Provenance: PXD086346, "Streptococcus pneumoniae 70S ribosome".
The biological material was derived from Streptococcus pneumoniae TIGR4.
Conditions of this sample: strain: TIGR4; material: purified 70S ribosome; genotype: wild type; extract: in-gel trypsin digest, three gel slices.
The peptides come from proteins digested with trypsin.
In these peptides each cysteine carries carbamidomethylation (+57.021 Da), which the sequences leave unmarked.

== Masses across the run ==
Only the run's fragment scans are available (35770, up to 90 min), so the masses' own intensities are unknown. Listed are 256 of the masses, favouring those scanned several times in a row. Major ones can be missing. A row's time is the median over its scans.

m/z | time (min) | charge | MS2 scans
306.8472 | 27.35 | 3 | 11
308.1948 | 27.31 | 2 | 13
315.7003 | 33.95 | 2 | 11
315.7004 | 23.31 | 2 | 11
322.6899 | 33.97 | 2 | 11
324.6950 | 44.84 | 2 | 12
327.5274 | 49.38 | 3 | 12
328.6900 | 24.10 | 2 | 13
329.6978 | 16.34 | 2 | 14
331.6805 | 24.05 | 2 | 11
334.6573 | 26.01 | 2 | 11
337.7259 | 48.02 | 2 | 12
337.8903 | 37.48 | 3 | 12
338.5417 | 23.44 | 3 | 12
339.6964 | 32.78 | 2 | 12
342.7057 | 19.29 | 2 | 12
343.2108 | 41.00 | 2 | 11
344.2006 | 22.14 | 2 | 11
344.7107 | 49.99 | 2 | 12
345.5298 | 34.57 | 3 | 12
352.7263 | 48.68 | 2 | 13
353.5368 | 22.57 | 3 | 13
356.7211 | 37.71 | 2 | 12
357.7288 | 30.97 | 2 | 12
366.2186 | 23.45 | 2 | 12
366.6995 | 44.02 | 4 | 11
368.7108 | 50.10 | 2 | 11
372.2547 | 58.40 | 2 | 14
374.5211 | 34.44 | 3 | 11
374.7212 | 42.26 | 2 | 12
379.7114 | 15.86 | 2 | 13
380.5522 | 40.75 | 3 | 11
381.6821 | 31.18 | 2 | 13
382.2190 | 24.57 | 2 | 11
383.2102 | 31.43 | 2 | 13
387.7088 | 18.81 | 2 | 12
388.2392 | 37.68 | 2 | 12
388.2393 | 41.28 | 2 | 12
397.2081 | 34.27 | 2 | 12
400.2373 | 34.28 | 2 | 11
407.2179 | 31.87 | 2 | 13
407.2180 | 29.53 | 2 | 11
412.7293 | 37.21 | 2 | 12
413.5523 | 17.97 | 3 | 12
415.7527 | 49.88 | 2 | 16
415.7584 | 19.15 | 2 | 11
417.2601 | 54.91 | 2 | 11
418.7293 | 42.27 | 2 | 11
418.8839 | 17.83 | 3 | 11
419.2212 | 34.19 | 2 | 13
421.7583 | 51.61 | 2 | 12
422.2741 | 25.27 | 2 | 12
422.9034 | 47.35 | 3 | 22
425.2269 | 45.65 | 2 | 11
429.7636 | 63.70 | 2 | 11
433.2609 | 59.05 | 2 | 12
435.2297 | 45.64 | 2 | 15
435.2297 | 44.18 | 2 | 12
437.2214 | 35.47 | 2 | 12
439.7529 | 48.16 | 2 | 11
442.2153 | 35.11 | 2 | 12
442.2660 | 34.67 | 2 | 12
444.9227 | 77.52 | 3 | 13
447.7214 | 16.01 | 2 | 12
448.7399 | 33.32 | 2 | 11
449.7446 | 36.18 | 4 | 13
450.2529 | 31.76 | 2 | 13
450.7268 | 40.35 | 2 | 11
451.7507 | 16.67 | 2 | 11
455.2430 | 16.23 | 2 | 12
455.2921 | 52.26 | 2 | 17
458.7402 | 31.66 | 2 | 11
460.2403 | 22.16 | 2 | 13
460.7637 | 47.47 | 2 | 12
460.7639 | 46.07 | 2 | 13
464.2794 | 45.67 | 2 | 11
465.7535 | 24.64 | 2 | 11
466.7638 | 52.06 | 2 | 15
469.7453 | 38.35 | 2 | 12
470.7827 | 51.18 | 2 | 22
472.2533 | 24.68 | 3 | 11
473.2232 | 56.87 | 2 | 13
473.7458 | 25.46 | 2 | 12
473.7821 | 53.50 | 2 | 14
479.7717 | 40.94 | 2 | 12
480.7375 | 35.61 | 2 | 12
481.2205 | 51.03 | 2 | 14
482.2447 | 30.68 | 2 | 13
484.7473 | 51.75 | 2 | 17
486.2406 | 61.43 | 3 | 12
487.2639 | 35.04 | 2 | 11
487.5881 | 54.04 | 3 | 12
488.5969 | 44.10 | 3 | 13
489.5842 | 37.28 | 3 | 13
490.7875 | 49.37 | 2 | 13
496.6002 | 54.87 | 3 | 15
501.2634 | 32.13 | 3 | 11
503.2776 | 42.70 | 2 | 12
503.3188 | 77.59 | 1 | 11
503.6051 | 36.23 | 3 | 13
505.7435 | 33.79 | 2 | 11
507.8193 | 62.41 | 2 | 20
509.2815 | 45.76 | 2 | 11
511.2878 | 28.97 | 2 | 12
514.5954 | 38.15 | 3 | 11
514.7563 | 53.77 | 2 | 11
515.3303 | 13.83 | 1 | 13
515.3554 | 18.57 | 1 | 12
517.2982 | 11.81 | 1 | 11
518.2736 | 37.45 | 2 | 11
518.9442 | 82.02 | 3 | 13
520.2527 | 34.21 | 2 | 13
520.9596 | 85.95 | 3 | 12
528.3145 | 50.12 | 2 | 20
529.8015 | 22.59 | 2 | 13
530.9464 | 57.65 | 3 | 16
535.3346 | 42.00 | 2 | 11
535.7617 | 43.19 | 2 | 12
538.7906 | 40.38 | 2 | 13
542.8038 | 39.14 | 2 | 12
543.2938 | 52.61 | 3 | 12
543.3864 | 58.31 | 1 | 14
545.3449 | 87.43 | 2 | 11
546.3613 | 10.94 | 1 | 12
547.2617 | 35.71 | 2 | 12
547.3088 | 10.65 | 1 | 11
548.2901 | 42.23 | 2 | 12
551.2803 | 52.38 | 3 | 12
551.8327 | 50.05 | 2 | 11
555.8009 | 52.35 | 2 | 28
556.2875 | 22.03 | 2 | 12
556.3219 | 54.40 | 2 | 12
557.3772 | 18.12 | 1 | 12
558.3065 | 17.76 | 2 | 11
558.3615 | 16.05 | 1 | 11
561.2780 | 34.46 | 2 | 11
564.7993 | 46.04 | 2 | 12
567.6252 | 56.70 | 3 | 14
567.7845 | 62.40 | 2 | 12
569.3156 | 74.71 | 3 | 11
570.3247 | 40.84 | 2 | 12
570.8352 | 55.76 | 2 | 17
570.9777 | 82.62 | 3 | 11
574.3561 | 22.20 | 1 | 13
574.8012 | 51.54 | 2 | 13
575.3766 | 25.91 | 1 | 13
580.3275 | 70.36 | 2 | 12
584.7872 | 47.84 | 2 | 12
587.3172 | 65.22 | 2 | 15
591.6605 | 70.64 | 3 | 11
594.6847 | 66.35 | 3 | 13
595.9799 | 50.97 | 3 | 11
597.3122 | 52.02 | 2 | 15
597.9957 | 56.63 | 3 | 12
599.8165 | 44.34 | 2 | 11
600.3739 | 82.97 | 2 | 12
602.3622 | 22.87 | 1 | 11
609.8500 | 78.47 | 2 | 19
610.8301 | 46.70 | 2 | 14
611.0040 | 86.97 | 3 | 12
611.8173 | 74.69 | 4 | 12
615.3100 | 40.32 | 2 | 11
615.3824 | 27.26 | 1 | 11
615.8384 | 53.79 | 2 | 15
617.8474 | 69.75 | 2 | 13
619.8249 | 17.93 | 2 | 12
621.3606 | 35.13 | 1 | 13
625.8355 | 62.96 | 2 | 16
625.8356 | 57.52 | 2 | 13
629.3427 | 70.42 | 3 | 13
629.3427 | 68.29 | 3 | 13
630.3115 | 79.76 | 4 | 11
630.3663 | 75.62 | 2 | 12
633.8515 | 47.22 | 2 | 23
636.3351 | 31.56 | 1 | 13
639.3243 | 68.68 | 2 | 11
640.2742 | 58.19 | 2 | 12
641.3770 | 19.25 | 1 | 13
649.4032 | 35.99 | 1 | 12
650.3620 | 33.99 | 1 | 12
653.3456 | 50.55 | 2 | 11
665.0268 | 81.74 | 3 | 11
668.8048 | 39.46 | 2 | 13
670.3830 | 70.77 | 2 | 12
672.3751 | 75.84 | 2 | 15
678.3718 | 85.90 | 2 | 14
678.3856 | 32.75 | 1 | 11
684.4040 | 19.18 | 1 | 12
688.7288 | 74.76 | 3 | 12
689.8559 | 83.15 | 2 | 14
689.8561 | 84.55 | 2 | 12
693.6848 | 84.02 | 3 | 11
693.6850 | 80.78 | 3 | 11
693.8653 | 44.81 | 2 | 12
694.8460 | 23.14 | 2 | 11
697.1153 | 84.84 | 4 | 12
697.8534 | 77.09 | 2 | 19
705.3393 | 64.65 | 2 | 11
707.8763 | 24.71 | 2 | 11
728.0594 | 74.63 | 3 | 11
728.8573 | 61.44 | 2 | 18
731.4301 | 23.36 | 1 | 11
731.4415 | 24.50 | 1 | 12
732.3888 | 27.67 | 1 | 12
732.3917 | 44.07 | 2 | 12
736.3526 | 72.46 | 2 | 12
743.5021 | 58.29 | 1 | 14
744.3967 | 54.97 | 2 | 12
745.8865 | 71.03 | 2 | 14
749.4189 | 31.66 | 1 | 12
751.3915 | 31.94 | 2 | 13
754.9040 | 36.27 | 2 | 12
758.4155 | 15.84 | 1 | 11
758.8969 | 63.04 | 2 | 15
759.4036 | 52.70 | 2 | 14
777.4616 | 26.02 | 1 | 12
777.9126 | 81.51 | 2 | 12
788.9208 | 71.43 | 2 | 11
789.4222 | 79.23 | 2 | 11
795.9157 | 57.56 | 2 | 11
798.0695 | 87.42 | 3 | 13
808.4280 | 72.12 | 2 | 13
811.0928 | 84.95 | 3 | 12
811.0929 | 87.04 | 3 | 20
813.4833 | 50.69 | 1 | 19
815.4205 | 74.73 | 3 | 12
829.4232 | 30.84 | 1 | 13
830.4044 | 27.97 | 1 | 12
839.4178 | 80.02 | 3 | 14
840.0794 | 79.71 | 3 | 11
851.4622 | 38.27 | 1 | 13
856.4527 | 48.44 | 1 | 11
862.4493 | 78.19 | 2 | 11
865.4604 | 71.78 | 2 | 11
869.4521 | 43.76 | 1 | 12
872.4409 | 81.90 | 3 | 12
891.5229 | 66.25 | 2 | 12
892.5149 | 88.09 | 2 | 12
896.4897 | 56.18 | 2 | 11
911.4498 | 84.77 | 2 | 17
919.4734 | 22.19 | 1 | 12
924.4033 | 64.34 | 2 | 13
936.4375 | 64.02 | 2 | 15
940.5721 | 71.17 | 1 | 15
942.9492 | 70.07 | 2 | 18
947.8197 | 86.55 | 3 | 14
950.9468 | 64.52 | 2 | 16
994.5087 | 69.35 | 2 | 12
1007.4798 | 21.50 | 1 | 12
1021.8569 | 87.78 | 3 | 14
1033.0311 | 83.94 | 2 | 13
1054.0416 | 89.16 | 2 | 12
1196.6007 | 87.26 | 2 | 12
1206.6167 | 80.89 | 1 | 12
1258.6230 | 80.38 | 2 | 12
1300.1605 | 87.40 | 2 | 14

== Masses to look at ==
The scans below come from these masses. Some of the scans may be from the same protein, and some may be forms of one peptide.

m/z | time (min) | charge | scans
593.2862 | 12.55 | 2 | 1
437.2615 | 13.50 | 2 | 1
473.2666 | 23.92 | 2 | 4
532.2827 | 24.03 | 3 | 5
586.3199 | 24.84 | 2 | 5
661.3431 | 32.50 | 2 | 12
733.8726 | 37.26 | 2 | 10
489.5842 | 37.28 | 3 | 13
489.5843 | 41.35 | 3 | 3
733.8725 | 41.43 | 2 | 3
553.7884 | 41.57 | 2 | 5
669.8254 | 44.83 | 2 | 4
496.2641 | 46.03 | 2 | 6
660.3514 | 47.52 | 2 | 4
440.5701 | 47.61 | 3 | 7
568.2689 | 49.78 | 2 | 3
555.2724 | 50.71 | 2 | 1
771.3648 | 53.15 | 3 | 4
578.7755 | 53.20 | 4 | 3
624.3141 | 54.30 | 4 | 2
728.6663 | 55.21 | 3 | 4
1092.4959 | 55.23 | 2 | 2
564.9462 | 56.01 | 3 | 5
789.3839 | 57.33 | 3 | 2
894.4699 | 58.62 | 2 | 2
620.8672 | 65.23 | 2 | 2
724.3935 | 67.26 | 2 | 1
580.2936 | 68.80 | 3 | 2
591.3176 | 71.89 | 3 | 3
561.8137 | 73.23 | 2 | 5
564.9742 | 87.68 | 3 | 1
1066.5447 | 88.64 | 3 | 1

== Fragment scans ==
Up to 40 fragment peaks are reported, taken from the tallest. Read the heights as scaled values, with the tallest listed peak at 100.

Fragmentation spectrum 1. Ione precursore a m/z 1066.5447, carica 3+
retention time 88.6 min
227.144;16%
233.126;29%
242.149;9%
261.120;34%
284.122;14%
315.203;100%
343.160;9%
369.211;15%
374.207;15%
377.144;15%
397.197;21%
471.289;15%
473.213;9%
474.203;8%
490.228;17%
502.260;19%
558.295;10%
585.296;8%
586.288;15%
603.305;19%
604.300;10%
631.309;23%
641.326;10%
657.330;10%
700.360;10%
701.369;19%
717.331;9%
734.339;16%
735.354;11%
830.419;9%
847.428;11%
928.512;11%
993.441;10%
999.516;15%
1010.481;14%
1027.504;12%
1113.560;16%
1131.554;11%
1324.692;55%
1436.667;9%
Interpretation: ILFNDIMPEGLPYLQEPNNANLTEGVPAK
Confidence: strong, 90%
Labelled peaks: 284.122 int. PEG, 315.203 y(3), 343.160 int. NDI, 374.207 int. LPY, 377.144 int. FND, 471.289 y(5), 490.228 int. LFND, 502.260 int. PYLQ, 585.296 b(5)-H2O, 586.288 b(5)-NH3, 603.305 b(5), 701.369 y(7), 830.419 b(7)-NH3, 847.428 b(7), 928.512 y(9), 1113.560 y(11), 1324.692 y(13), 1436.667 y(14)-NH3

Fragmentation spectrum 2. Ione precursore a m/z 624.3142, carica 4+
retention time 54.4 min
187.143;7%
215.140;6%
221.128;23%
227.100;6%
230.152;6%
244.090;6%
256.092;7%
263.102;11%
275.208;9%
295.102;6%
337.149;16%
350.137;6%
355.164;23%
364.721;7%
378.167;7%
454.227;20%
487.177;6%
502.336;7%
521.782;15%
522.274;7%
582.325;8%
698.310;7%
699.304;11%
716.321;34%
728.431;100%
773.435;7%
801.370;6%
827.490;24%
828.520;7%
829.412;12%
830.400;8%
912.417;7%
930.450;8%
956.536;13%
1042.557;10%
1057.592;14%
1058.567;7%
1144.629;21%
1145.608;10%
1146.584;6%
Interpretation: TKENGGEITFDSASTEVPEQVKK
Confidence: very strong, 99%
Labelled peaks: 187.143 int. IT-CO, 215.140 int. IT, 230.152 b(2), 263.102 int. FD, 275.208 y(2), 337.149 int. PEQ-H2O, 350.137 int. FDS, 355.164 int. PEQ, 364.721 y(6)++, 502.336 y(4), 522.274 y(14)+++, 582.325 int. PEQVK, 698.310 b(7)-H2O, 699.304 b(7)-NH3, 716.321 b(7), 728.431 y(6), 827.490 y(7), 829.412 b(8), 930.450 b(9), 956.536 y(8), 1057.592 y(9), 1144.629 y(10)

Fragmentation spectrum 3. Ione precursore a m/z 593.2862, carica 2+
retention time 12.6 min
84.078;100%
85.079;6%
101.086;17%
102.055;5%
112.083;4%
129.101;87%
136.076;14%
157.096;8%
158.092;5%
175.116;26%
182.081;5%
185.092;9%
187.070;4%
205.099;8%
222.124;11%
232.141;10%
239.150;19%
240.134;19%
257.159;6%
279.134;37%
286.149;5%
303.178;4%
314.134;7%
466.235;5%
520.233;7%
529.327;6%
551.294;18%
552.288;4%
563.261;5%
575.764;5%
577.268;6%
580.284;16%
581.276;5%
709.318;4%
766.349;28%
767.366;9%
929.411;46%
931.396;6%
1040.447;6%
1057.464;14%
Interpretation: KQYGENYQR
Confidence: very strong, 99%
Labelled peaks: 102.055 imm. E, 136.076 imm. Y, 158.092 y(1)-NH3, 175.116 y(1), 239.150 b(2)-H2O, 240.134 b(2)-NH3, 257.159 b(2), 286.149 y(2)-NH3, 303.178 y(2), 466.235 y(3), 520.233 y(8)-H2O++, 563.261 y(4)-NH3, 580.284 y(4), 709.318 y(5), 766.349 y(6), 929.411 y(7), 1040.447 y(8)-NH3, 1057.464 y(8)

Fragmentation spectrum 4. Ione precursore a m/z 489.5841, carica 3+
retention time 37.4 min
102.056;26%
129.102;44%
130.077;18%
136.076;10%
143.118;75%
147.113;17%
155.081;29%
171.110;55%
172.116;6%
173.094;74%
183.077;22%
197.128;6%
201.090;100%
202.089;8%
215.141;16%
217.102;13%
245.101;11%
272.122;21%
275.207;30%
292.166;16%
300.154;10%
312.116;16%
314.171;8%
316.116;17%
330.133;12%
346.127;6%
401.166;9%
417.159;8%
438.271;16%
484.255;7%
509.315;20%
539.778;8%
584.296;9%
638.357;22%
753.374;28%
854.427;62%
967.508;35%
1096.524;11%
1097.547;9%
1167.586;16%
Interpretation: VAEAELTDEAYKK
Confidence: very strong, 99%
Labelled peaks: 102.056 imm. E, 129.102 y(1)-H2O, 136.076 imm. Y, 143.118 a(2), 147.113 y(1), 171.110 b(2), 272.122 int. AEA, 275.207 y(2), 292.166 int. YK, 300.154 b(3), 314.171 int. AEL, 316.116 int. DEA, 401.166 int. AEAE, 417.159 int. TDEA, 438.271 y(3), 484.255 y(8)++, 539.778 y(9)-H2O++, 584.296 y(10)++, 638.357 y(5), 753.374 y(6), 854.427 y(7), 967.508 y(8), 1167.586 y(10)

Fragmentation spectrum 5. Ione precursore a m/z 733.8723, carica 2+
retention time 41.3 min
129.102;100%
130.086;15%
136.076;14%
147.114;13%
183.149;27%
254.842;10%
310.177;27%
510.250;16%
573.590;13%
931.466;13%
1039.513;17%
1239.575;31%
Interpretation: KVAEAELTDEAYK
Confidence: strong, 90%
Labelled peaks: 129.102 y(1)-H2O, 130.086 y(1)-NH3, 136.076 imm. Y, 147.114 y(1), 310.177 y(2), 510.250 y(4), 1039.513 y(9), 1239.575 y(11)

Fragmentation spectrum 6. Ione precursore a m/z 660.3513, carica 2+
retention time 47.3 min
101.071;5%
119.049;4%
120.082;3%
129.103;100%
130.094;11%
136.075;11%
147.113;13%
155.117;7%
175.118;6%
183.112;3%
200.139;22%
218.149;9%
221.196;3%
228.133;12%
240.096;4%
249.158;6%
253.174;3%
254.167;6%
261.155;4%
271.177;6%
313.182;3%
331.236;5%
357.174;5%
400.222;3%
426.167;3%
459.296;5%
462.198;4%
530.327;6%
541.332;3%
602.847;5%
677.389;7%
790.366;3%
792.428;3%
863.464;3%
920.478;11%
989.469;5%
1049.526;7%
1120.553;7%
Interpretation: AKAEGADFAQLAK
Confidence: very strong, 99%
Labelled peaks: 101.071 imm. Q, 120.082 imm. F, 129.103 y(1)-H2O, 147.113 y(1), 183.112 b(2)-NH3, 200.139 b(2), 218.149 y(2), 271.177 b(3), 331.236 y(3), 400.222 b(4), 459.296 y(4), 462.198 int. DFAQ, 530.327 y(5), 677.389 y(6), 790.366 b(8), 792.428 y(7), 863.464 y(8), 920.478 y(9), 989.469 b(10), 1049.526 y(10), 1120.553 y(11)

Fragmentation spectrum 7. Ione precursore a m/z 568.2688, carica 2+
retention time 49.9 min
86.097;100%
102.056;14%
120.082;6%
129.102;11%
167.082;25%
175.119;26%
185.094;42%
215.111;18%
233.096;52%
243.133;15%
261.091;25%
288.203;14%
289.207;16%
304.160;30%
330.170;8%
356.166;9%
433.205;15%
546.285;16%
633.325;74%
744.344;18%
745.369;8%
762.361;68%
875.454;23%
Interpretation: EMIESLEER
Confidence: very strong, 99%
Labelled peaks: 86.097 imm. L/I, 102.056 a(1), 175.119 y(1), 233.096 a(2), 243.133 int. IE, 261.091 b(2), 304.160 y(2), 356.166 b(3)-H2O, 433.205 y(3), 546.285 y(4), 633.325 y(5), 744.344 y(6)-H2O, 762.361 y(6), 875.454 y(7)

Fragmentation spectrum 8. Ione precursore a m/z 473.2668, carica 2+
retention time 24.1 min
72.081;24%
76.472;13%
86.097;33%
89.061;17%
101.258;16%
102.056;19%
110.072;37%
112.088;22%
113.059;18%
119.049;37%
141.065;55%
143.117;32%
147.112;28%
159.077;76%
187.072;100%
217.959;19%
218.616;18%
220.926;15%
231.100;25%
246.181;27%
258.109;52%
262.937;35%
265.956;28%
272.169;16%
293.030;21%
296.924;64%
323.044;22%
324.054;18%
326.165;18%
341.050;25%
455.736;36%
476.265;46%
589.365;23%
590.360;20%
Interpretation: GEAVITEVK
Confidence: very strong, 99%
Labelled peaks: 72.081 imm. V, 86.097 imm. L/I, 102.056 imm. E, 147.112 y(1), 159.077 a(2), 187.072 b(2), 246.181 y(2), 258.109 b(3), 476.265 y(4)

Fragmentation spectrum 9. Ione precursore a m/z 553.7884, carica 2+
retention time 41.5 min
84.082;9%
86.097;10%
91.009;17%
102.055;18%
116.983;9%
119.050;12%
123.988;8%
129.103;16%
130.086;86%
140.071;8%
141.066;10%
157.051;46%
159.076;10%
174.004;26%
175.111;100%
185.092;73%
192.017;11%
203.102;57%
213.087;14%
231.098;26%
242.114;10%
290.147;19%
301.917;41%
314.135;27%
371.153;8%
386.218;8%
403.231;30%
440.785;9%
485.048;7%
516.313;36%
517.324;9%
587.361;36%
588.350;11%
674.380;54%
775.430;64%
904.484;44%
Interpretation: TTETSALLDR
Confidence: very strong, 99%
Labelled peaks: 86.097 imm. L/I, 102.055 imm. E, 141.066 int. SA-H2O, 159.076 int. SA, 175.111 a(2), 185.092 b(2)-H2O, 203.102 b(2), 213.087 int. TE-H2O, 231.098 int. TE, 290.147 y(2), 314.135 b(3)-H2O, 403.231 y(3), 516.313 y(4), 587.361 y(5), 674.380 y(6), 775.430 y(7), 904.484 y(8)

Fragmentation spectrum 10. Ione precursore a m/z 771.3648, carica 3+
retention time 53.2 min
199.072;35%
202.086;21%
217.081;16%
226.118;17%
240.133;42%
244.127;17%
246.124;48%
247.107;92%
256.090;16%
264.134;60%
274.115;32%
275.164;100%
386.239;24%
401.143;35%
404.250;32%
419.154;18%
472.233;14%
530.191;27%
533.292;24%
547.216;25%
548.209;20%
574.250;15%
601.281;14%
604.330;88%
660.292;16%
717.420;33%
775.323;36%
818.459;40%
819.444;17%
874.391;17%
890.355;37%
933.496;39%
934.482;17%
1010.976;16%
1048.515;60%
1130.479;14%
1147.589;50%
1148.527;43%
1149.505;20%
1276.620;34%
Interpretation: QYGSELDDKEVDDTIAEEKK
Confidence: very strong, 99%
Labelled peaks: 199.072 int. SE-H2O, 217.081 int. SE, 244.127 int. DK, 264.134 a(2), 274.115 b(2)-H2O, 386.239 y(3)-H2O, 404.250 y(3), 419.154 b(4)-NH3, 533.292 y(4), 547.216 b(5)-H2O, 548.209 b(5)-NH3, 574.250 b(10)-H2O++, 604.330 y(5), 660.292 b(6)-H2O, 717.420 y(6), 775.323 b(7)-H2O, 818.459 y(7), 890.355 b(8)-H2O, 933.496 y(8), 1010.976 y(18)++, 1048.515 y(9), 1147.589 y(10), 1276.620 y(11)

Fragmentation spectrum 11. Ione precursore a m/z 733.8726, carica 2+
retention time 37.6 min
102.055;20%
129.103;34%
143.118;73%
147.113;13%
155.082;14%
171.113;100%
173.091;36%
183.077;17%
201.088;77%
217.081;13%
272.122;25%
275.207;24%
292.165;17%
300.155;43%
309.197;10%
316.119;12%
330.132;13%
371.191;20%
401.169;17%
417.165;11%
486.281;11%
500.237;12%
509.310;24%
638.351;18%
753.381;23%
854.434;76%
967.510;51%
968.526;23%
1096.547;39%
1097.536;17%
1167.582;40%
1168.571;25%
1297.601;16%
Same neutral mass as scan 4, in a different charge state and at about the same time. The peaks in common include scan 4's b(3), y(1), y(2), y(5), y(6), y(7), y(8) and y(10).
Interpretation: VAEAELTDEAYKK
Confidence: very strong, 99%
Labelled peaks: 102.055 imm. E, 129.103 y(1)-H2O, 143.118 a(2), 147.113 y(1), 171.113 b(2), 173.091 int. AE-CO, 183.077 int. AE-H2O, 201.088 int. AE, 217.081 int. TD, 272.122 int. AEA, 275.207 y(2), 292.165 int. YK, 300.155 b(3), 330.132 int. EAE, 371.191 b(4), 401.169 int. AEAE, 500.237 b(5), 509.310 y(4), 638.351 y(5), 753.381 y(6), 854.434 y(7), 967.510 y(8), 1096.547 y(9), 1167.582 y(10)

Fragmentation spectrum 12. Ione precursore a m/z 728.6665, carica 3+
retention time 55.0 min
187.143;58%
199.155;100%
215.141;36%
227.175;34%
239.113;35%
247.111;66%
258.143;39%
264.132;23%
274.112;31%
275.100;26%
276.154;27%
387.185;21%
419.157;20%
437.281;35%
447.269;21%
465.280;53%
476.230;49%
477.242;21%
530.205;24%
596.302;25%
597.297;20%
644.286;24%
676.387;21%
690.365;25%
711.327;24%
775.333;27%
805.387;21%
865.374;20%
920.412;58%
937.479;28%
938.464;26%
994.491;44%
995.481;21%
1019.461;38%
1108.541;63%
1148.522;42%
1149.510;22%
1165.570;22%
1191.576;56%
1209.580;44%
Compared with scan 10, the neutral mass is about 128.09 Da lighter. Shifted by that mass: scan 10's y(3) to 276.154 (y(2) here), y(5) to 476.230 (y(4) here), y(7) to 690.365 (y(6) here), y(8) to 805.387 (y(7) here), y(9) to 920.412 (y(8) here).
Interpretation: QYGSELDDKEVDDTIAEEK
Confidence: strong, 90%
Labelled peaks: 258.143 y(2)-H2O, 264.132 a(2), 275.100 b(2)-NH3, 276.154 y(2), 387.185 y(3)-H2O, 419.157 b(4)-NH3, 476.230 y(4), 690.365 y(6), 805.387 y(7), 920.412 y(8), 1148.522 y(10)

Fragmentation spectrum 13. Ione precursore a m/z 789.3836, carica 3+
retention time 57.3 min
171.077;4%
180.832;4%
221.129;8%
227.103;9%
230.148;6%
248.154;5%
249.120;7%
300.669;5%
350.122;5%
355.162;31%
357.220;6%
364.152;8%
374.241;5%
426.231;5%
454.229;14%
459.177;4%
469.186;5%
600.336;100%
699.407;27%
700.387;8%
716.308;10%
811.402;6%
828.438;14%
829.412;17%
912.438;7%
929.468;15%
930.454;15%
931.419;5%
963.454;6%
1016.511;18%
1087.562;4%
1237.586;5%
Against scan 2, this peptide measures about 128.10 Da lighter. The peaks in common include that scan's b(2), b(7), b(8) and b(9). Shifted by that mass, divided by the ion's charge: scan 2's y(4) to 374.241 (y(3) here), y(6) to 600.336 (y(5) here), y(6)++ to 300.669 (y(5)++ here), y(7) to 699.407 (y(6) here), y(8) to 828.438 (y(7) here).
Interpretation: TKENGGEITFDSASTEVPEQVK
Confidence: strong, 90%
Labelled peaks: 227.103 int. PE, 230.148 b(2), 300.669 y(5)++, 355.162 int. PEQ, 357.220 y(3)-NH3, 364.152 int. TFD, 374.241 y(3), 454.229 int. VPEQ, 600.336 y(5), 699.407 y(6), 716.308 b(7), 811.402 b(8)-H2O, 828.438 y(7), 829.412 b(8), 912.438 b(9)-H2O, 930.454 b(9), 1016.511 y(9), 1087.562 y(10)

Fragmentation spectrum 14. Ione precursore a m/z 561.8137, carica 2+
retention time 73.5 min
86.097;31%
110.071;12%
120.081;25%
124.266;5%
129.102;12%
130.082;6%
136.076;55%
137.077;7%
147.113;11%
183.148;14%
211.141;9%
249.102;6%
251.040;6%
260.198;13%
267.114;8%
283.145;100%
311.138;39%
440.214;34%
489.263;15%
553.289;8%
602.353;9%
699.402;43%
Interpretation: YFLPLGGDIK
Confidence: very strong, 99%
Labelled peaks: 86.097 imm. L/I, 120.081 imm. F, 129.102 y(1)-H2O, 136.076 imm. Y, 147.113 y(1), 260.198 y(2), 283.145 a(2), 311.138 b(2), 440.214 int. PLGGD, 489.263 y(5), 602.353 y(6), 699.402 y(7)

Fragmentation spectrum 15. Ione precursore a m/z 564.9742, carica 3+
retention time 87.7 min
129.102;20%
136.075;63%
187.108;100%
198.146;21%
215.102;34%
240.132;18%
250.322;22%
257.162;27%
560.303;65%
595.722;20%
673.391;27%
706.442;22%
Interpretation: DVLSVETYLLGEVQK
Confidence: weak, 60%
Runners-up: another sequence or form - weak, 40%
Labelled peaks: 129.102 y(1)-H2O, 136.075 imm. Y, 187.108 a(2), 215.102 b(2), 257.162 y(2)-H2O, 560.303 y(5), 673.391 y(6)

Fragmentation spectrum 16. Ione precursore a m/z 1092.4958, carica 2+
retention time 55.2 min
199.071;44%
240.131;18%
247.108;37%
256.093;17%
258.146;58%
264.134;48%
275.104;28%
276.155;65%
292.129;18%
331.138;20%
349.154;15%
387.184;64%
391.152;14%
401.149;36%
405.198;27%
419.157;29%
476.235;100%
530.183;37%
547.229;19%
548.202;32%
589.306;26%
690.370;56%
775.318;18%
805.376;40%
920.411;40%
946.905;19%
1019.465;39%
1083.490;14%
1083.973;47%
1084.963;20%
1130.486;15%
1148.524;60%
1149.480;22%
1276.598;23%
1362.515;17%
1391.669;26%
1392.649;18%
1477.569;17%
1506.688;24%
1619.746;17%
The same neutral mass as scan 12, in a different charge state and at about the same time. Shared peaks include that scan's y(2), y(4), y(6), y(8) and y(10).
Interpretation: QYGSELDDKEVDDTIAEEK
Confidence: very strong, 99%
Labelled peaks: 258.146 y(2)-H2O, 264.134 a(2), 275.104 b(2)-NH3, 276.155 y(2), 292.129 b(2), 331.138 b(3)-H2O, 349.154 b(3), 387.184 y(3)-H2O, 405.198 y(3), 419.157 b(4)-NH3, 476.235 y(4), 548.202 b(5)-NH3, 690.370 y(6), 775.318 b(7)-H2O, 920.411 y(8), 1019.465 y(18)-H2O++, 1083.490 precursor-H2O++, 1083.973 precursor-NH3++, 1148.524 y(10), 1391.669 y(12), 1477.569 b(13)-NH3, 1506.688 y(13), 1619.746 y(14)

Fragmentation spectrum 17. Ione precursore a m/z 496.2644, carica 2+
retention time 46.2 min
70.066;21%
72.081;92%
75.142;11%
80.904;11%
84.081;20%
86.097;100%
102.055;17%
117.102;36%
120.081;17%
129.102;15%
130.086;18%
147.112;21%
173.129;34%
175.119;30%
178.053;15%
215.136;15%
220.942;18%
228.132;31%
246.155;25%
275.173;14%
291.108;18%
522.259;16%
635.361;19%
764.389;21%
Interpretation: VQEIFEAR
Confidence: very strong, 99%
Labelled peaks: 72.081 imm. V, 86.097 imm. L/I, 102.055 imm. E, 120.081 imm. F, 175.119 y(1), 228.132 b(2), 246.155 y(2), 522.259 y(4), 635.361 y(5), 764.389 y(6)

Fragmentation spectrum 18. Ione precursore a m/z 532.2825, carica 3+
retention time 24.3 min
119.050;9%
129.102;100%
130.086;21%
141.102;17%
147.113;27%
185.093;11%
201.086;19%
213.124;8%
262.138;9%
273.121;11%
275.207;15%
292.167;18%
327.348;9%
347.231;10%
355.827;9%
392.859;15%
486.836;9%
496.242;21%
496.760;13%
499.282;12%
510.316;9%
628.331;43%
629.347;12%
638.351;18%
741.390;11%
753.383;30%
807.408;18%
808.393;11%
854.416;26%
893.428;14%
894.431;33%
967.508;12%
Against scan 11, this peptide measures about 128.10 Da heavier. The peaks in common include scan 11's y(1), y(2), y(5), y(6), y(7) and y(8). Moved by the same mass: scan 11's b(4) to 499.282 (b(5) here), b(5) to 628.331 (b(6) here).
Interpretation: KVAEAELTDEAYKK
Confidence: very strong, 99%
Labelled peaks: 129.102 y(1)-H2O, 130.086 y(1)-NH3, 141.102 b(3)-H2O++, 147.113 y(1), 275.207 y(2), 499.282 b(5), 628.331 b(6), 638.351 y(5), 753.383 y(6), 854.416 y(7), 967.508 y(8)

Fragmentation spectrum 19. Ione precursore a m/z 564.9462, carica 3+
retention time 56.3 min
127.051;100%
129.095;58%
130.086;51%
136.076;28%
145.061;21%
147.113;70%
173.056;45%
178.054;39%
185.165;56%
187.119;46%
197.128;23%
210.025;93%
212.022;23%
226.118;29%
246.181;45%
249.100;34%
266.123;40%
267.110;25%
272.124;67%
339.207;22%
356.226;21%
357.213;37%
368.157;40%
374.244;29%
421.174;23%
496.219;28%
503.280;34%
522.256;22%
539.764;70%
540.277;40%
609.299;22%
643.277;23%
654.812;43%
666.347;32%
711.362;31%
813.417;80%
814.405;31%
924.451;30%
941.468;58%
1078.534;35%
Interpretation: GDVITEHQFYEQVK
Confidence: very strong, 99%
Labelled peaks: 130.086 y(1)-NH3, 136.076 imm. Y, 145.061 a(2), 147.113 y(1), 173.056 b(2), 246.181 y(2), 249.100 int. EH-H2O, 266.123 int. HQ, 267.110 int. EH, 272.124 b(3), 357.213 y(3)-NH3, 368.157 int. TEH, 374.244 y(3), 421.174 int. YEQ, 496.219 int. TEHQ, 503.280 y(4), 539.764 y(8)++, 654.812 y(10)++, 666.347 y(5), 711.362 y(11)++, 813.417 y(6), 924.451 y(7)-NH3, 941.468 y(7), 1078.534 y(8)

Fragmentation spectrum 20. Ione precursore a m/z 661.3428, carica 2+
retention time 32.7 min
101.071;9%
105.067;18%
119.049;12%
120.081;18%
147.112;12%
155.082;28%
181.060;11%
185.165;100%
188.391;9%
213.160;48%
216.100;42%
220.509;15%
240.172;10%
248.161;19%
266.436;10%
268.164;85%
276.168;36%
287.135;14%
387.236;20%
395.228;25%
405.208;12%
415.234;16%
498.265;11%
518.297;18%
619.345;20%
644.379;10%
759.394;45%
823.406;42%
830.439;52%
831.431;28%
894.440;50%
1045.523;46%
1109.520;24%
Interpretation: VLSQAGM(ox)TLETR
Confidence: very strong, 99%
Labelled peaks: 101.071 imm. Q, 185.165 a(2), 213.160 b(2), 276.168 y(2), 287.135 int. SQA, 405.208 y(3), 518.297 y(4), 619.345 y(5), 823.406 y(7), 830.439 y(8)-CH4SO, 894.440 y(8), 1109.520 y(10)

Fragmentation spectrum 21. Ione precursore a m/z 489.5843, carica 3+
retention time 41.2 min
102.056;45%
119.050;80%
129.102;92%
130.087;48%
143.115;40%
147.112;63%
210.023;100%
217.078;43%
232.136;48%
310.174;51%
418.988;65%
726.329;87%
Interpretation: KVAEAELTDEAYK
Confidence: strong, 90%
Labelled peaks: 102.056 imm. E, 129.102 y(1)-H2O, 130.087 y(1)-NH3, 147.112 y(1), 310.174 y(2), 726.329 y(6)

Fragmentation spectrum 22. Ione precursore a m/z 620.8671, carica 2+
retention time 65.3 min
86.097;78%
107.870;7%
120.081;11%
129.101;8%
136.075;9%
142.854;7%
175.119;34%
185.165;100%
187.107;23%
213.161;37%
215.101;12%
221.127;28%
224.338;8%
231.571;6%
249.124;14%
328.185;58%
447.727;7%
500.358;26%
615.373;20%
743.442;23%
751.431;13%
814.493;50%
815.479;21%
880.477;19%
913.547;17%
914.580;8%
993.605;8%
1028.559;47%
Interpretation: LVDVAQDVIIR
Confidence: very strong, 99%
Labelled peaks: 86.097 imm. L/I, 175.119 y(1), 185.165 a(2), 187.107 int. VD-CO, 213.161 b(2), 215.101 int. VD, 328.185 b(3), 500.358 y(4), 615.373 y(5), 743.442 y(6), 814.493 y(7), 913.547 y(8), 1028.559 y(9)

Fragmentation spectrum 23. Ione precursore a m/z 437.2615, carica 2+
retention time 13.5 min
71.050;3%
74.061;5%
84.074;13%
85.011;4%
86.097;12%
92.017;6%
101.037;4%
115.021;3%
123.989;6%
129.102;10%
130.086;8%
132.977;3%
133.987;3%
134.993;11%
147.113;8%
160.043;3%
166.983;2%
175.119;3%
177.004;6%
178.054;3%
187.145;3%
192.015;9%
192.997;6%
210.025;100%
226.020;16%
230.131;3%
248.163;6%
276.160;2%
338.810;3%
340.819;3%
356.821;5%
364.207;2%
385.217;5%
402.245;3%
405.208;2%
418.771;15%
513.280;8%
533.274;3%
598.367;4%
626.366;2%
Interpretation: RVEQITK
Confidence: strong, 90%
Labelled peaks: 74.061 imm. T, 86.097 imm. L/I, 129.102 y(1)-H2O, 130.086 y(1)-NH3, 147.113 y(1), 248.163 y(2), 364.207 b(6)++, 385.217 b(3), 513.280 b(4), 598.367 a(5), 626.366 b(5)

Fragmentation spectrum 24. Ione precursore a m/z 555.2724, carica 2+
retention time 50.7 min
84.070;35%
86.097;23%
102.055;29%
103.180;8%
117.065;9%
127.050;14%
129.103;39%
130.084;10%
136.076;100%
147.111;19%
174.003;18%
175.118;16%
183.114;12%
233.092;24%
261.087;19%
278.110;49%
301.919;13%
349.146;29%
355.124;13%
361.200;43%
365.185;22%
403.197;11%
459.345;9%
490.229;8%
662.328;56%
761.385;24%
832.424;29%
Interpretation: YNAVTAEWR
Confidence: very strong, 99%
Labelled peaks: 102.055 imm. E, 136.076 imm. Y, 175.118 y(1), 261.087 b(2)-NH3, 278.110 b(2), 349.146 b(3), 361.200 y(2), 490.229 y(3), 662.328 y(5), 761.385 y(6), 832.424 y(7)

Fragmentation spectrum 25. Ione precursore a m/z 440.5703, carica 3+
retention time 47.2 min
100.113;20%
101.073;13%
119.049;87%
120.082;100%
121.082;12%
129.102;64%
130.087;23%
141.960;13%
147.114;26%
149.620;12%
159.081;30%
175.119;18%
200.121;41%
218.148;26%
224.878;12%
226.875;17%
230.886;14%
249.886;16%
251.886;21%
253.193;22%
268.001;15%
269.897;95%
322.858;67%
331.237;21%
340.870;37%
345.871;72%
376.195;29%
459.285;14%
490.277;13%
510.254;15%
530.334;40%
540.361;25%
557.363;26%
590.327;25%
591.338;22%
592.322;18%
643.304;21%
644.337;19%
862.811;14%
The same neutral mass as scan 6, in a different charge state and at about the same time. Recurring here: scan 6's y(1), y(2), y(3), y(4) and y(5).
Interpretation: AKAEGADFAQLAK
Confidence: very strong, 99%
Labelled peaks: 101.073 imm. Q, 120.082 imm. F, 129.102 y(1)-H2O, 130.087 y(1)-NH3, 147.114 y(1), 218.148 y(2), 331.237 y(3), 459.285 y(4), 530.334 y(5), 643.304 b(7)

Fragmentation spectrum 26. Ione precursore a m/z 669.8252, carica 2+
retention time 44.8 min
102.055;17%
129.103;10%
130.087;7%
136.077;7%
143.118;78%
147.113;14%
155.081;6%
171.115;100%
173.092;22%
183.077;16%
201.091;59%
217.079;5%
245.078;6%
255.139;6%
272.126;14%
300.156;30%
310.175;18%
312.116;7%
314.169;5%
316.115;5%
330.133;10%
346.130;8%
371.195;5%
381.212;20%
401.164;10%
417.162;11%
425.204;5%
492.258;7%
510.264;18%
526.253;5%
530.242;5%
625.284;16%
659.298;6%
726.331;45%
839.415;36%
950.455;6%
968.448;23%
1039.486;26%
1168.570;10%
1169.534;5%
Against scan 4, this peptide measures about 128.09 Da lighter. Shared peaks include that scan's b(2), b(3) and y(1). Shifted by that mass: scan 4's y(3) to 310.175 (y(2) here), y(5) to 510.264 (y(4) here), y(6) to 625.284 (y(5) here), y(7) to 726.331 (y(6) here), y(8) to 839.415 (y(7) here).
Interpretation: VAEAELTDEAYK
Confidence: very strong, 99%
Labelled peaks: 102.055 imm. E, 129.103 y(1)-H2O, 130.087 y(1)-NH3, 136.077 imm. Y, 143.118 a(2), 147.113 y(1), 171.115 b(2), 245.078 int. DE, 272.126 int. AEA, 300.156 b(3), 310.175 y(2), 314.169 int. AEL, 316.115 int. DEA, 330.133 int. EAE, 371.195 b(4), 381.212 y(3), 401.164 int. AEAE, 417.162 int. TDEA, 510.264 y(4), 625.284 y(5), 726.331 y(6), 839.415 y(7), 950.455 y(8)-H2O, 968.448 y(8), 1039.486 y(9)

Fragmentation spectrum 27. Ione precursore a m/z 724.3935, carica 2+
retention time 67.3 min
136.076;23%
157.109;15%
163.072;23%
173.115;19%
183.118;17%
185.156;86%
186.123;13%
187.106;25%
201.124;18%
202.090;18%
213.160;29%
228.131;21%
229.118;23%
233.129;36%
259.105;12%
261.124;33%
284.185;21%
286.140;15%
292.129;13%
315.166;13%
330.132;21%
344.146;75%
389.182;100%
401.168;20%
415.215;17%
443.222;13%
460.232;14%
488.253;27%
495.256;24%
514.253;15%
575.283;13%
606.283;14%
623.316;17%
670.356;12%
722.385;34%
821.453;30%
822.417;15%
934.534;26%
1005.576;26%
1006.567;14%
Interpretation: unassigned

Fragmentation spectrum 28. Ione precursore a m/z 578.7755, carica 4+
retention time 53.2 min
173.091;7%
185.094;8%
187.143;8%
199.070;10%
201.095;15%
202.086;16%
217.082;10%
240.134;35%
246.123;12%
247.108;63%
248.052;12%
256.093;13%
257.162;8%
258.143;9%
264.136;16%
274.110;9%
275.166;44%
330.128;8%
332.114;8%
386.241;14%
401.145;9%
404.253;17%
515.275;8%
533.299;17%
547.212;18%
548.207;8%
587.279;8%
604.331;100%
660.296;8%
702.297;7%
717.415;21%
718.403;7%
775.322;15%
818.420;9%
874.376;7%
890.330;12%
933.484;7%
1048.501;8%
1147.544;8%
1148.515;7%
Same neutral mass as scan 10, in a different charge state and at about the same time. Recurring here: scan 10's y(3), y(4), y(5), y(6), y(8) and y(9).
Interpretation: QYGSELDDKEVDDTIAEEKK
Confidence: strong, 90%
Labelled peaks: 199.070 int. SE-H2O, 217.082 int. SE, 258.143 y(4)-H2O++, 264.136 a(2), 330.128 int. VDD, 386.241 y(3)-H2O, 404.253 y(3), 515.275 y(4)-H2O, 533.299 y(4), 547.212 b(5)-H2O, 548.207 b(5)-NH3, 604.331 y(5), 660.296 b(6)-H2O, 717.415 y(6), 775.322 b(7)-H2O, 933.484 y(8), 1048.501 y(9)

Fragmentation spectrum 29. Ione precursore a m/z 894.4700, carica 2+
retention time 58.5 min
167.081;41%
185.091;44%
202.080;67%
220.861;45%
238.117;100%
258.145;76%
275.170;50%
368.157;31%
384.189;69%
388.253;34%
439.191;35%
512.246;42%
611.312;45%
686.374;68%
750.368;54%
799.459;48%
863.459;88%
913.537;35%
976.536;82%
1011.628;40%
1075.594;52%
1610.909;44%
Interpretation: SNPSAQQVLLNM(ox)TIQK
Confidence: strong, 90%
Labelled peaks: 167.081 int. PS-H2O, 185.091 int. PS, 202.080 b(2), 258.145 y(2)-NH3, 275.170 y(2), 368.157 b(4)-H2O, 388.253 y(3), 439.191 b(5)-H2O, 512.246 int. PSAQQ, 611.312 int. PSAQQV, 686.374 y(6)-CH4SO, 750.368 y(6), 799.459 y(7)-CH4SO, 863.459 y(7), 976.536 y(8), 1075.594 y(9)

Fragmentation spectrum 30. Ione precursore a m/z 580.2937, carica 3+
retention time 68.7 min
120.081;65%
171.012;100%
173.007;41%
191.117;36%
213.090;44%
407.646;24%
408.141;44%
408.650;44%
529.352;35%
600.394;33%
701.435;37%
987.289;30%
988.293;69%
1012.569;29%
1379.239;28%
Interpretation: AFDEYTPDVTAQIIR
Confidence: strong, 90%
Labelled peaks: 120.081 imm. F, 191.117 a(2), 408.141 int. DEY, 529.352 y(4), 600.394 y(5), 701.435 y(6), 1012.569 y(9)

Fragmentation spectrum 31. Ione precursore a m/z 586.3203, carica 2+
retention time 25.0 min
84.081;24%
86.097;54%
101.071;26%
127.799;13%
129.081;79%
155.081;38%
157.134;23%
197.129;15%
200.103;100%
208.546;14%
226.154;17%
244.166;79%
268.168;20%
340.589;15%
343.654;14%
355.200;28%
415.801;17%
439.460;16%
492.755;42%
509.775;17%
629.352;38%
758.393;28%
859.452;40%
Interpretation: GAALTEGSIQPK
Confidence: strong, 90%
Labelled peaks: 84.081 imm. K-NH3, 86.097 imm. L/I, 101.071 a(2), 200.103 b(3), 226.154 y(2)-H2O, 244.166 y(2), 355.200 y(3)-NH3, 859.452 y(8)

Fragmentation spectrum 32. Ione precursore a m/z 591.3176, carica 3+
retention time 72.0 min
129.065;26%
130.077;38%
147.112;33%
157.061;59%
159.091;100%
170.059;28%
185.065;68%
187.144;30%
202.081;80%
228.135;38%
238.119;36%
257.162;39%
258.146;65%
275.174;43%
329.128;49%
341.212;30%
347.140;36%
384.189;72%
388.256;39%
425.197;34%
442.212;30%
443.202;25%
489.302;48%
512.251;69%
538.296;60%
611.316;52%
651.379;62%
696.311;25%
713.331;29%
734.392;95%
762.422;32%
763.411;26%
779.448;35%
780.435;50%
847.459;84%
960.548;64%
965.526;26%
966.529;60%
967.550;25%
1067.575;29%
Against scan 29, this peptide measures about 15.99 Da lighter. Shared peaks include scan 29's b(2), y(2) and y(3). Shifted by that mass: that scan's y(7) to 847.459, y(8) to 960.548.
Interpretation: SNPSAQQVLLNMTIQK
Confidence: very strong, 99%
Labelled peaks: 147.112 y(1), 202.081 b(2), 257.162 y(2)-H2O, 258.146 y(2)-NH3, 275.174 y(2), 329.128 int. NMT-H2O, 347.140 int. NMT, 384.189 int. PSAQ, 388.256 y(3), 489.302 y(4), 611.316 int. PSAQQV, 713.331 b(7), 734.392 y(6), 847.459 y(7), 960.548 y(8)

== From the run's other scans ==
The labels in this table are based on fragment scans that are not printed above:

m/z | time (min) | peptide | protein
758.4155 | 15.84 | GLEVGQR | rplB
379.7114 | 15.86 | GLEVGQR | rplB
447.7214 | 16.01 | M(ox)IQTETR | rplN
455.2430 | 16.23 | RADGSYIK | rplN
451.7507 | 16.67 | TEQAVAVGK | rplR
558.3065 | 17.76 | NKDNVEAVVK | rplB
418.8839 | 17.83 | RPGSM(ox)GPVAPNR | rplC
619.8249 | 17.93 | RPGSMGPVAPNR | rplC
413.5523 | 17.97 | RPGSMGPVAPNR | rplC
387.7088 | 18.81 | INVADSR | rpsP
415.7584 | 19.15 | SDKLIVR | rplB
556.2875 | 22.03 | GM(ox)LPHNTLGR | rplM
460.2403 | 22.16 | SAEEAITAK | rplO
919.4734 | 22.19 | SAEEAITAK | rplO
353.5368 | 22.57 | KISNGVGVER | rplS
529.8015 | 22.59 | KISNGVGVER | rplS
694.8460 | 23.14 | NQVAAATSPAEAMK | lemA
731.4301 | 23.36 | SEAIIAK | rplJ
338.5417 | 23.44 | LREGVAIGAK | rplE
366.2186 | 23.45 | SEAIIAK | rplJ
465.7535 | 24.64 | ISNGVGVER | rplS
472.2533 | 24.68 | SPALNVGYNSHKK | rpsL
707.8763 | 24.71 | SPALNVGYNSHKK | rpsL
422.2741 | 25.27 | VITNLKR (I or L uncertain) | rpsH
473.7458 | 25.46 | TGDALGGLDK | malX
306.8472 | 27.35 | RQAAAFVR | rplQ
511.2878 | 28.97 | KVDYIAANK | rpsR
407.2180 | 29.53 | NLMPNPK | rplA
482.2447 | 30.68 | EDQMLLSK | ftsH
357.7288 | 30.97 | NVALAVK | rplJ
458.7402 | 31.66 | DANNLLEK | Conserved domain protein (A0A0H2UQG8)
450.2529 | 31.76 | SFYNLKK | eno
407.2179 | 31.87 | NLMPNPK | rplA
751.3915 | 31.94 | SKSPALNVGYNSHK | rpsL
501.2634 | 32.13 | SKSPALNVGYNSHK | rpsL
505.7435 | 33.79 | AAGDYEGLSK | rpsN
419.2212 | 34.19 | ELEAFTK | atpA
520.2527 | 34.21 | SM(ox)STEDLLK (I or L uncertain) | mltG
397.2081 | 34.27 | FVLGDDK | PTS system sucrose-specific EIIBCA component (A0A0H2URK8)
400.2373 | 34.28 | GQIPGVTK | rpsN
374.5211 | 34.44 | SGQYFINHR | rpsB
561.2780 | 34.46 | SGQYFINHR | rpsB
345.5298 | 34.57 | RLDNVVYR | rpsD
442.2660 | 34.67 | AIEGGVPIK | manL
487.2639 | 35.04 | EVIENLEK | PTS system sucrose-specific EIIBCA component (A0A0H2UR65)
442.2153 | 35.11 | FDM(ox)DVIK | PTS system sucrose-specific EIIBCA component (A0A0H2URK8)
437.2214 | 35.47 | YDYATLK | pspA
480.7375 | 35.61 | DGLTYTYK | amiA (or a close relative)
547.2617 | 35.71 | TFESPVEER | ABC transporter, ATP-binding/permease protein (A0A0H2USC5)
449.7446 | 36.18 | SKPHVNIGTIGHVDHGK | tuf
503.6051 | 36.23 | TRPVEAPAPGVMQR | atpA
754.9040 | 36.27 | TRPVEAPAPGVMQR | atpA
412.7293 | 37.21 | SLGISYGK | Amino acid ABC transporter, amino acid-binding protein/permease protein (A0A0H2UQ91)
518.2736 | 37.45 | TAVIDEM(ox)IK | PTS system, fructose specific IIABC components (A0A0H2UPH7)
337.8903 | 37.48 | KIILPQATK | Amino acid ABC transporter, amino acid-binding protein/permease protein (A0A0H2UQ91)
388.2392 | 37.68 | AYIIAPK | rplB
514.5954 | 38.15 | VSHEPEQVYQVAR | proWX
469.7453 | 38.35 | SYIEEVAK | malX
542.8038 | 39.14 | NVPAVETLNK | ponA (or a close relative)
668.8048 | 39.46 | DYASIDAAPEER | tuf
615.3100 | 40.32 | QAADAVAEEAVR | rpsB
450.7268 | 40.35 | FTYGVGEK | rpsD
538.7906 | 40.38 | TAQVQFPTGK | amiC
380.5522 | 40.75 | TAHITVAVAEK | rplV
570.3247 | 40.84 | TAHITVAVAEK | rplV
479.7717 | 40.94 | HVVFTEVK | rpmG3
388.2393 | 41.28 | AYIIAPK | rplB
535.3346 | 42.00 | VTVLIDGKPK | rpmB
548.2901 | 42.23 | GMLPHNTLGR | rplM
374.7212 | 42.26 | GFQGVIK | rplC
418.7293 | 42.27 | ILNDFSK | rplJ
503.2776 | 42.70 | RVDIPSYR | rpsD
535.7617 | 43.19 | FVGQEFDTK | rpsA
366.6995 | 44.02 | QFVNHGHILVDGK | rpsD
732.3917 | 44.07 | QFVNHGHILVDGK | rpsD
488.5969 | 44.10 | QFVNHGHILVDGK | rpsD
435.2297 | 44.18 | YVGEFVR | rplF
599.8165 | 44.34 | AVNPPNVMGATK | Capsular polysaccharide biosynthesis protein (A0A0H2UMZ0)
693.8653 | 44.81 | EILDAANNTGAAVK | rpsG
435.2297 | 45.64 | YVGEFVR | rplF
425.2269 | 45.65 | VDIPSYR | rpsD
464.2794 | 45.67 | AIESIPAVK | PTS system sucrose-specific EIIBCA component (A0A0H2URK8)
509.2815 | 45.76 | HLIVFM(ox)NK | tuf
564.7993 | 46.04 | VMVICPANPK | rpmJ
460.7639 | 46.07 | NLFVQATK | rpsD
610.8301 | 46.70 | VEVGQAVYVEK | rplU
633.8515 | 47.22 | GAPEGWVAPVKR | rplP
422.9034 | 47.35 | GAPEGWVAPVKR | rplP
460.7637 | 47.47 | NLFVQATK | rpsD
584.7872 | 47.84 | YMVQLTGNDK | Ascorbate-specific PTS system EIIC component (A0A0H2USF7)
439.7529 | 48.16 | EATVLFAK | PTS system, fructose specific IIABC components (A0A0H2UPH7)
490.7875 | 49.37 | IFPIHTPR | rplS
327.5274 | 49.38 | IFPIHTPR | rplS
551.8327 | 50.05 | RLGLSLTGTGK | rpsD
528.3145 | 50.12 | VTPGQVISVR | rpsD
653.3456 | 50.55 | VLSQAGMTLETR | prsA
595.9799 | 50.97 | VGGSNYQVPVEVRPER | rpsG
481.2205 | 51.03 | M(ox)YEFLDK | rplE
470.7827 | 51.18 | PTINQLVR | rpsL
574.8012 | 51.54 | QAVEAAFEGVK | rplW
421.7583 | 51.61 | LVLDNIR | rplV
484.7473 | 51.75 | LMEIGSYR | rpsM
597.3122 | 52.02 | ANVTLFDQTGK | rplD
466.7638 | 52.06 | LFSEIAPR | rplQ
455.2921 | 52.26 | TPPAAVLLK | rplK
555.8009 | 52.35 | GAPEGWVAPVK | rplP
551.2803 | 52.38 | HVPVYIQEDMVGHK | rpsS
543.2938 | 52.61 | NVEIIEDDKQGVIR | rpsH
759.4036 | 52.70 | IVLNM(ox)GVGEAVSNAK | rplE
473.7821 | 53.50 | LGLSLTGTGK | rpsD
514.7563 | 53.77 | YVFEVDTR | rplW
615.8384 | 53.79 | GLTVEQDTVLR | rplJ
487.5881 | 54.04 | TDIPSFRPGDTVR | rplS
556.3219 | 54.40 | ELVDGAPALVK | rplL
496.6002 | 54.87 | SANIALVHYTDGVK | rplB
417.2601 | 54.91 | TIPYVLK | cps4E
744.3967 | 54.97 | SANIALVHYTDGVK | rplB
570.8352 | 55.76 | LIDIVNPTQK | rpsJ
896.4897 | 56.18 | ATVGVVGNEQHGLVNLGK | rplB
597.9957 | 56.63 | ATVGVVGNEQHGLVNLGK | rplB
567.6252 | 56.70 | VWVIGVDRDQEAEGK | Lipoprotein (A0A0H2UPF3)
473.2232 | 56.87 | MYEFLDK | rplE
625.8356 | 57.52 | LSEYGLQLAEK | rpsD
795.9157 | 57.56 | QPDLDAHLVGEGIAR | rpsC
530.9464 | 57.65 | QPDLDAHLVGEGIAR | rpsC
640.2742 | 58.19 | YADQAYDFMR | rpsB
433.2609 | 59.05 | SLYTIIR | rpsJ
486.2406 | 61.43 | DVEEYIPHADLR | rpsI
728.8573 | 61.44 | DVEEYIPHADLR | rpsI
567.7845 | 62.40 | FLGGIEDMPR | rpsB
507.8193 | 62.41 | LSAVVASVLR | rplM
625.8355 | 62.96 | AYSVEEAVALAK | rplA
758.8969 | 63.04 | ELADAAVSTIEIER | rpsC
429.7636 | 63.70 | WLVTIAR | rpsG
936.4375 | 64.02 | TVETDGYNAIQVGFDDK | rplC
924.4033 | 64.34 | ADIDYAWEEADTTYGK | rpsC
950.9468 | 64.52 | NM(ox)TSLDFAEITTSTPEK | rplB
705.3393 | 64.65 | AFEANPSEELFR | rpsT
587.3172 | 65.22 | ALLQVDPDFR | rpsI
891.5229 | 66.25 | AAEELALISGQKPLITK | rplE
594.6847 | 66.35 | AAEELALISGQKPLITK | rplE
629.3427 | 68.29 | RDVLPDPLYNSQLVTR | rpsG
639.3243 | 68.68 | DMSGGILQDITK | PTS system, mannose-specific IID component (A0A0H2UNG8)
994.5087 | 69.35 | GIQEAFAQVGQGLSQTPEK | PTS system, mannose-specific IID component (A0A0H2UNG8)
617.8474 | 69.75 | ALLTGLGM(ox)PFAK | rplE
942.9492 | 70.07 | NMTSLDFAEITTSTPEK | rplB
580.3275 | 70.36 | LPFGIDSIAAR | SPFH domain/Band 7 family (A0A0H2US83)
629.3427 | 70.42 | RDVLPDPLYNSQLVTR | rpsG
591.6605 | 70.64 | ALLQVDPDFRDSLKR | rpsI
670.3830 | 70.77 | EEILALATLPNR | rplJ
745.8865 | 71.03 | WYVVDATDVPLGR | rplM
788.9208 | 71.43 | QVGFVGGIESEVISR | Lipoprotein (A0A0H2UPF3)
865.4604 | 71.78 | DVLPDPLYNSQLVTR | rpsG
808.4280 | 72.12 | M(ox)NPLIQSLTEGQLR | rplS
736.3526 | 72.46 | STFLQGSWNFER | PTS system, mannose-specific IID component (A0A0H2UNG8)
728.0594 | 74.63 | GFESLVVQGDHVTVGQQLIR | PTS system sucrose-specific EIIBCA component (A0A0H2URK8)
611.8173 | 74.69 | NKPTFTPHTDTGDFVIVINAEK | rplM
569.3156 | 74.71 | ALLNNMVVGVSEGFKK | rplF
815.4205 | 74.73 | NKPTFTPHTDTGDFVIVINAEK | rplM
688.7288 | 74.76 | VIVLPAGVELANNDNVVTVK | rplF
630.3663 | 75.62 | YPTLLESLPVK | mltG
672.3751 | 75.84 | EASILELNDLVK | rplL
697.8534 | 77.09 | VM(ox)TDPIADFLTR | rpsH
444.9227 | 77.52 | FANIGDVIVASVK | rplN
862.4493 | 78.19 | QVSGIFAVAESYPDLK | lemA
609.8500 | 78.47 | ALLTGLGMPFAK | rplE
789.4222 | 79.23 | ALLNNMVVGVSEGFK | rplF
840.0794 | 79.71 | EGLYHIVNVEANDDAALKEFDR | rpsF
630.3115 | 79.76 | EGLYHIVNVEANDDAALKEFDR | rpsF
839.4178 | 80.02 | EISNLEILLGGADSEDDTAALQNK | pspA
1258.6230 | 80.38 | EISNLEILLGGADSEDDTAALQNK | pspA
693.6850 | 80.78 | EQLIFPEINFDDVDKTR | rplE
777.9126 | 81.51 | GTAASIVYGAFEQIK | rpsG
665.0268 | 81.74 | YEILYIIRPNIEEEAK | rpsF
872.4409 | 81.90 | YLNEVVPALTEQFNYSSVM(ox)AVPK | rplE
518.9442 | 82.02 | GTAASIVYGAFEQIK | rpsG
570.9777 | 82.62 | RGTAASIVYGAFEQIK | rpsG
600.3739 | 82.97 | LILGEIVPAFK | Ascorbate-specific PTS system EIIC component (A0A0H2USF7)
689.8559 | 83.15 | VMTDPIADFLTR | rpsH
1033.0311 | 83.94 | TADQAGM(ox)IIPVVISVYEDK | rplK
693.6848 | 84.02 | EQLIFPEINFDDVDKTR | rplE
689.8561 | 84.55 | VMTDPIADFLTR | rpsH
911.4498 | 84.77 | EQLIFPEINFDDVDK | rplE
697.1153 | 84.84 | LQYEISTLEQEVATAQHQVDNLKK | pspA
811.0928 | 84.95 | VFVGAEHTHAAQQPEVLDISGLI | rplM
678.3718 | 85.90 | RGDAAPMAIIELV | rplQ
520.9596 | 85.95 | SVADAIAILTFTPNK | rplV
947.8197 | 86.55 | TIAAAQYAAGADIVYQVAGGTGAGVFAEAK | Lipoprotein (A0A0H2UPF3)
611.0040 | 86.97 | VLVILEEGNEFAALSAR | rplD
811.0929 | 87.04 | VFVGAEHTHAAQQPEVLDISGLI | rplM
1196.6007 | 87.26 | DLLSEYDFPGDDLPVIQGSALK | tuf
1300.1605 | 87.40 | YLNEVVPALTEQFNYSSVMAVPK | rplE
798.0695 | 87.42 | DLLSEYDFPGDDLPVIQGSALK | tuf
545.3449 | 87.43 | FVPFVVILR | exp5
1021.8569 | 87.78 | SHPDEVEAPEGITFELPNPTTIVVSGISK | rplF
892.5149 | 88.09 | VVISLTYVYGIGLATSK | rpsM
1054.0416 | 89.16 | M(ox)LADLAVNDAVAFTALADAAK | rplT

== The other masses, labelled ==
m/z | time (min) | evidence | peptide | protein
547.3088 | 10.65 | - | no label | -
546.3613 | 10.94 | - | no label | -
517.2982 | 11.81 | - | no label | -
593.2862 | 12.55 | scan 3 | KQYGENYQR | prsA
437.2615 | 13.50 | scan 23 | RVEQITK | rpoC
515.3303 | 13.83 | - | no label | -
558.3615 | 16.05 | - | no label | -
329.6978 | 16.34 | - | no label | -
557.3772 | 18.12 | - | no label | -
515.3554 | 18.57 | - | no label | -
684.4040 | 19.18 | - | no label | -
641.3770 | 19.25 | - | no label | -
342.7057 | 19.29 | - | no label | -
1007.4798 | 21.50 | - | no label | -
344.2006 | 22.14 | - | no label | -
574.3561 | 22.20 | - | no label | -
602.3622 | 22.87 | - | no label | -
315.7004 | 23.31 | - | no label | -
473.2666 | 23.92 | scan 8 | GEAVITEVK | rpoC
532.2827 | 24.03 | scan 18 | KVAEAELTDEAYKK | prsA
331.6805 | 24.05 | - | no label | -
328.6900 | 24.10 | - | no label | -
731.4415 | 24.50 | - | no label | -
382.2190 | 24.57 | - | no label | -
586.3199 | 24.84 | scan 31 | GAALTEGSIQPK | rpoC
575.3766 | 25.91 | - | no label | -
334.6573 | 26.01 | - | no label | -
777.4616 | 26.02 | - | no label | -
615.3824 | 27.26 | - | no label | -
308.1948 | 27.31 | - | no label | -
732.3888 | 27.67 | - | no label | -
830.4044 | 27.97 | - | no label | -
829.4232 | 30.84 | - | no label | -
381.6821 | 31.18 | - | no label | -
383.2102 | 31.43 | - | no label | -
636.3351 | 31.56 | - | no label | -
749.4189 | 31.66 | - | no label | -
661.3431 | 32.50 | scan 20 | VLSQAGM(ox)TLETR | prsA
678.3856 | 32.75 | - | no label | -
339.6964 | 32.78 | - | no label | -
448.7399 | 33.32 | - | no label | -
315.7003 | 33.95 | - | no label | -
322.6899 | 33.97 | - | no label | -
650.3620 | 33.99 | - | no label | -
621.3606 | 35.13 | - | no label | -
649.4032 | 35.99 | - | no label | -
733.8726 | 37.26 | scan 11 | VAEAELTDEAYKK | prsA
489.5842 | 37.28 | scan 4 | VAEAELTDEAYKK | prsA
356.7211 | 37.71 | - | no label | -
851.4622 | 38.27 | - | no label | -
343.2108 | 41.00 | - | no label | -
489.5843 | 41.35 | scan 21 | KVAEAELTDEAYK | prsA
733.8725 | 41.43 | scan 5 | KVAEAELTDEAYK | prsA
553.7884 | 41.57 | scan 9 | TTETSALLDR | rpoC
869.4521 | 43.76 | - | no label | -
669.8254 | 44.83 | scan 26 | VAEAELTDEAYK | prsA
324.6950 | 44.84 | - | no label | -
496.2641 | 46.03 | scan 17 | VQEIFEAR | rpoC
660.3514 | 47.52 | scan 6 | AKAEGADFAQLAK | prsA
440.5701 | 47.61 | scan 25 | AKAEGADFAQLAK | prsA
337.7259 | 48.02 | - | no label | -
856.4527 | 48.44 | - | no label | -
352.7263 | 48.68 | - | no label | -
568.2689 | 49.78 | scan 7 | EMIESLEER | rpoC
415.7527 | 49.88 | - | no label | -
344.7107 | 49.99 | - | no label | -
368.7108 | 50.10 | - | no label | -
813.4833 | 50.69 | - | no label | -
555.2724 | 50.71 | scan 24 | YNAVTAEWR | rpoC
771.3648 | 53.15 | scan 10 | QYGSELDDKEVDDTIAEEKK | prsA
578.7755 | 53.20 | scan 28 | QYGSELDDKEVDDTIAEEKK | prsA
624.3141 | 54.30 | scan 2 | TKENGGEITFDSASTEVPEQVKK | prsA
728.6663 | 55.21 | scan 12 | QYGSELDDKEVDDTIAEEK | prsA
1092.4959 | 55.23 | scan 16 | QYGSELDDKEVDDTIAEEK | prsA
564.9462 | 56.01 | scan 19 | GDVITEHQFYEQVK | prsA
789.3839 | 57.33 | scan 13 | TKENGGEITFDSASTEVPEQVK | prsA
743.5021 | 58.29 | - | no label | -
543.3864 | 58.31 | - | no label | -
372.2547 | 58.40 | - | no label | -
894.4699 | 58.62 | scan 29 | SNPSAQQVLLNM(ox)TIQK | prsA
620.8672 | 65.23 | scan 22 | LVDVAQDVIIR | rpoC
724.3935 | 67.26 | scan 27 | no label | -
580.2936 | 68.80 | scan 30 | AFDEYTPDVTAQIIR | prsA
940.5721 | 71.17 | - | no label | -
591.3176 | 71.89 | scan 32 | SNPSAQQVLLNMTIQK | prsA
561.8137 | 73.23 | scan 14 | YFLPLGGDIK | rpoC
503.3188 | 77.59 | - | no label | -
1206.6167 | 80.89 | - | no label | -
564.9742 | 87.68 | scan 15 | DVLSVETYLLGEVQK (uncertain) | rpoC, if the peptide is right
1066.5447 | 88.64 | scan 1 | ILFNDIMPEGLPYLQEPNNANLTEGVPAK | rpoC

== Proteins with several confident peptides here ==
- Scans 1, 7, 8, 9, 14, 17, 22, 23, 24 and 31: 10 peptides of DNA-directed RNA polymerase subunit beta' (rpoC, Q97NQ8). These scans cover residues 565-603, 633-642, 679-685, 698-706, 804-814, 834-842, 957-964, 968-976 and 1023-1034 of its 1225 residues. Scan 15 may belong here too.
- Scans 2, 3, 4, 5, 6, 10, 11, 12, 13, 16, 18, 19, 20, 21, 25, 26, 28, 29, 30 and 32: 14 peptides of Foldase protein PrsA (prsA, Q97R51). These scans cover residues 35-64, 69-108, 124-152, 166-178 and 186-208 of its 313 residues.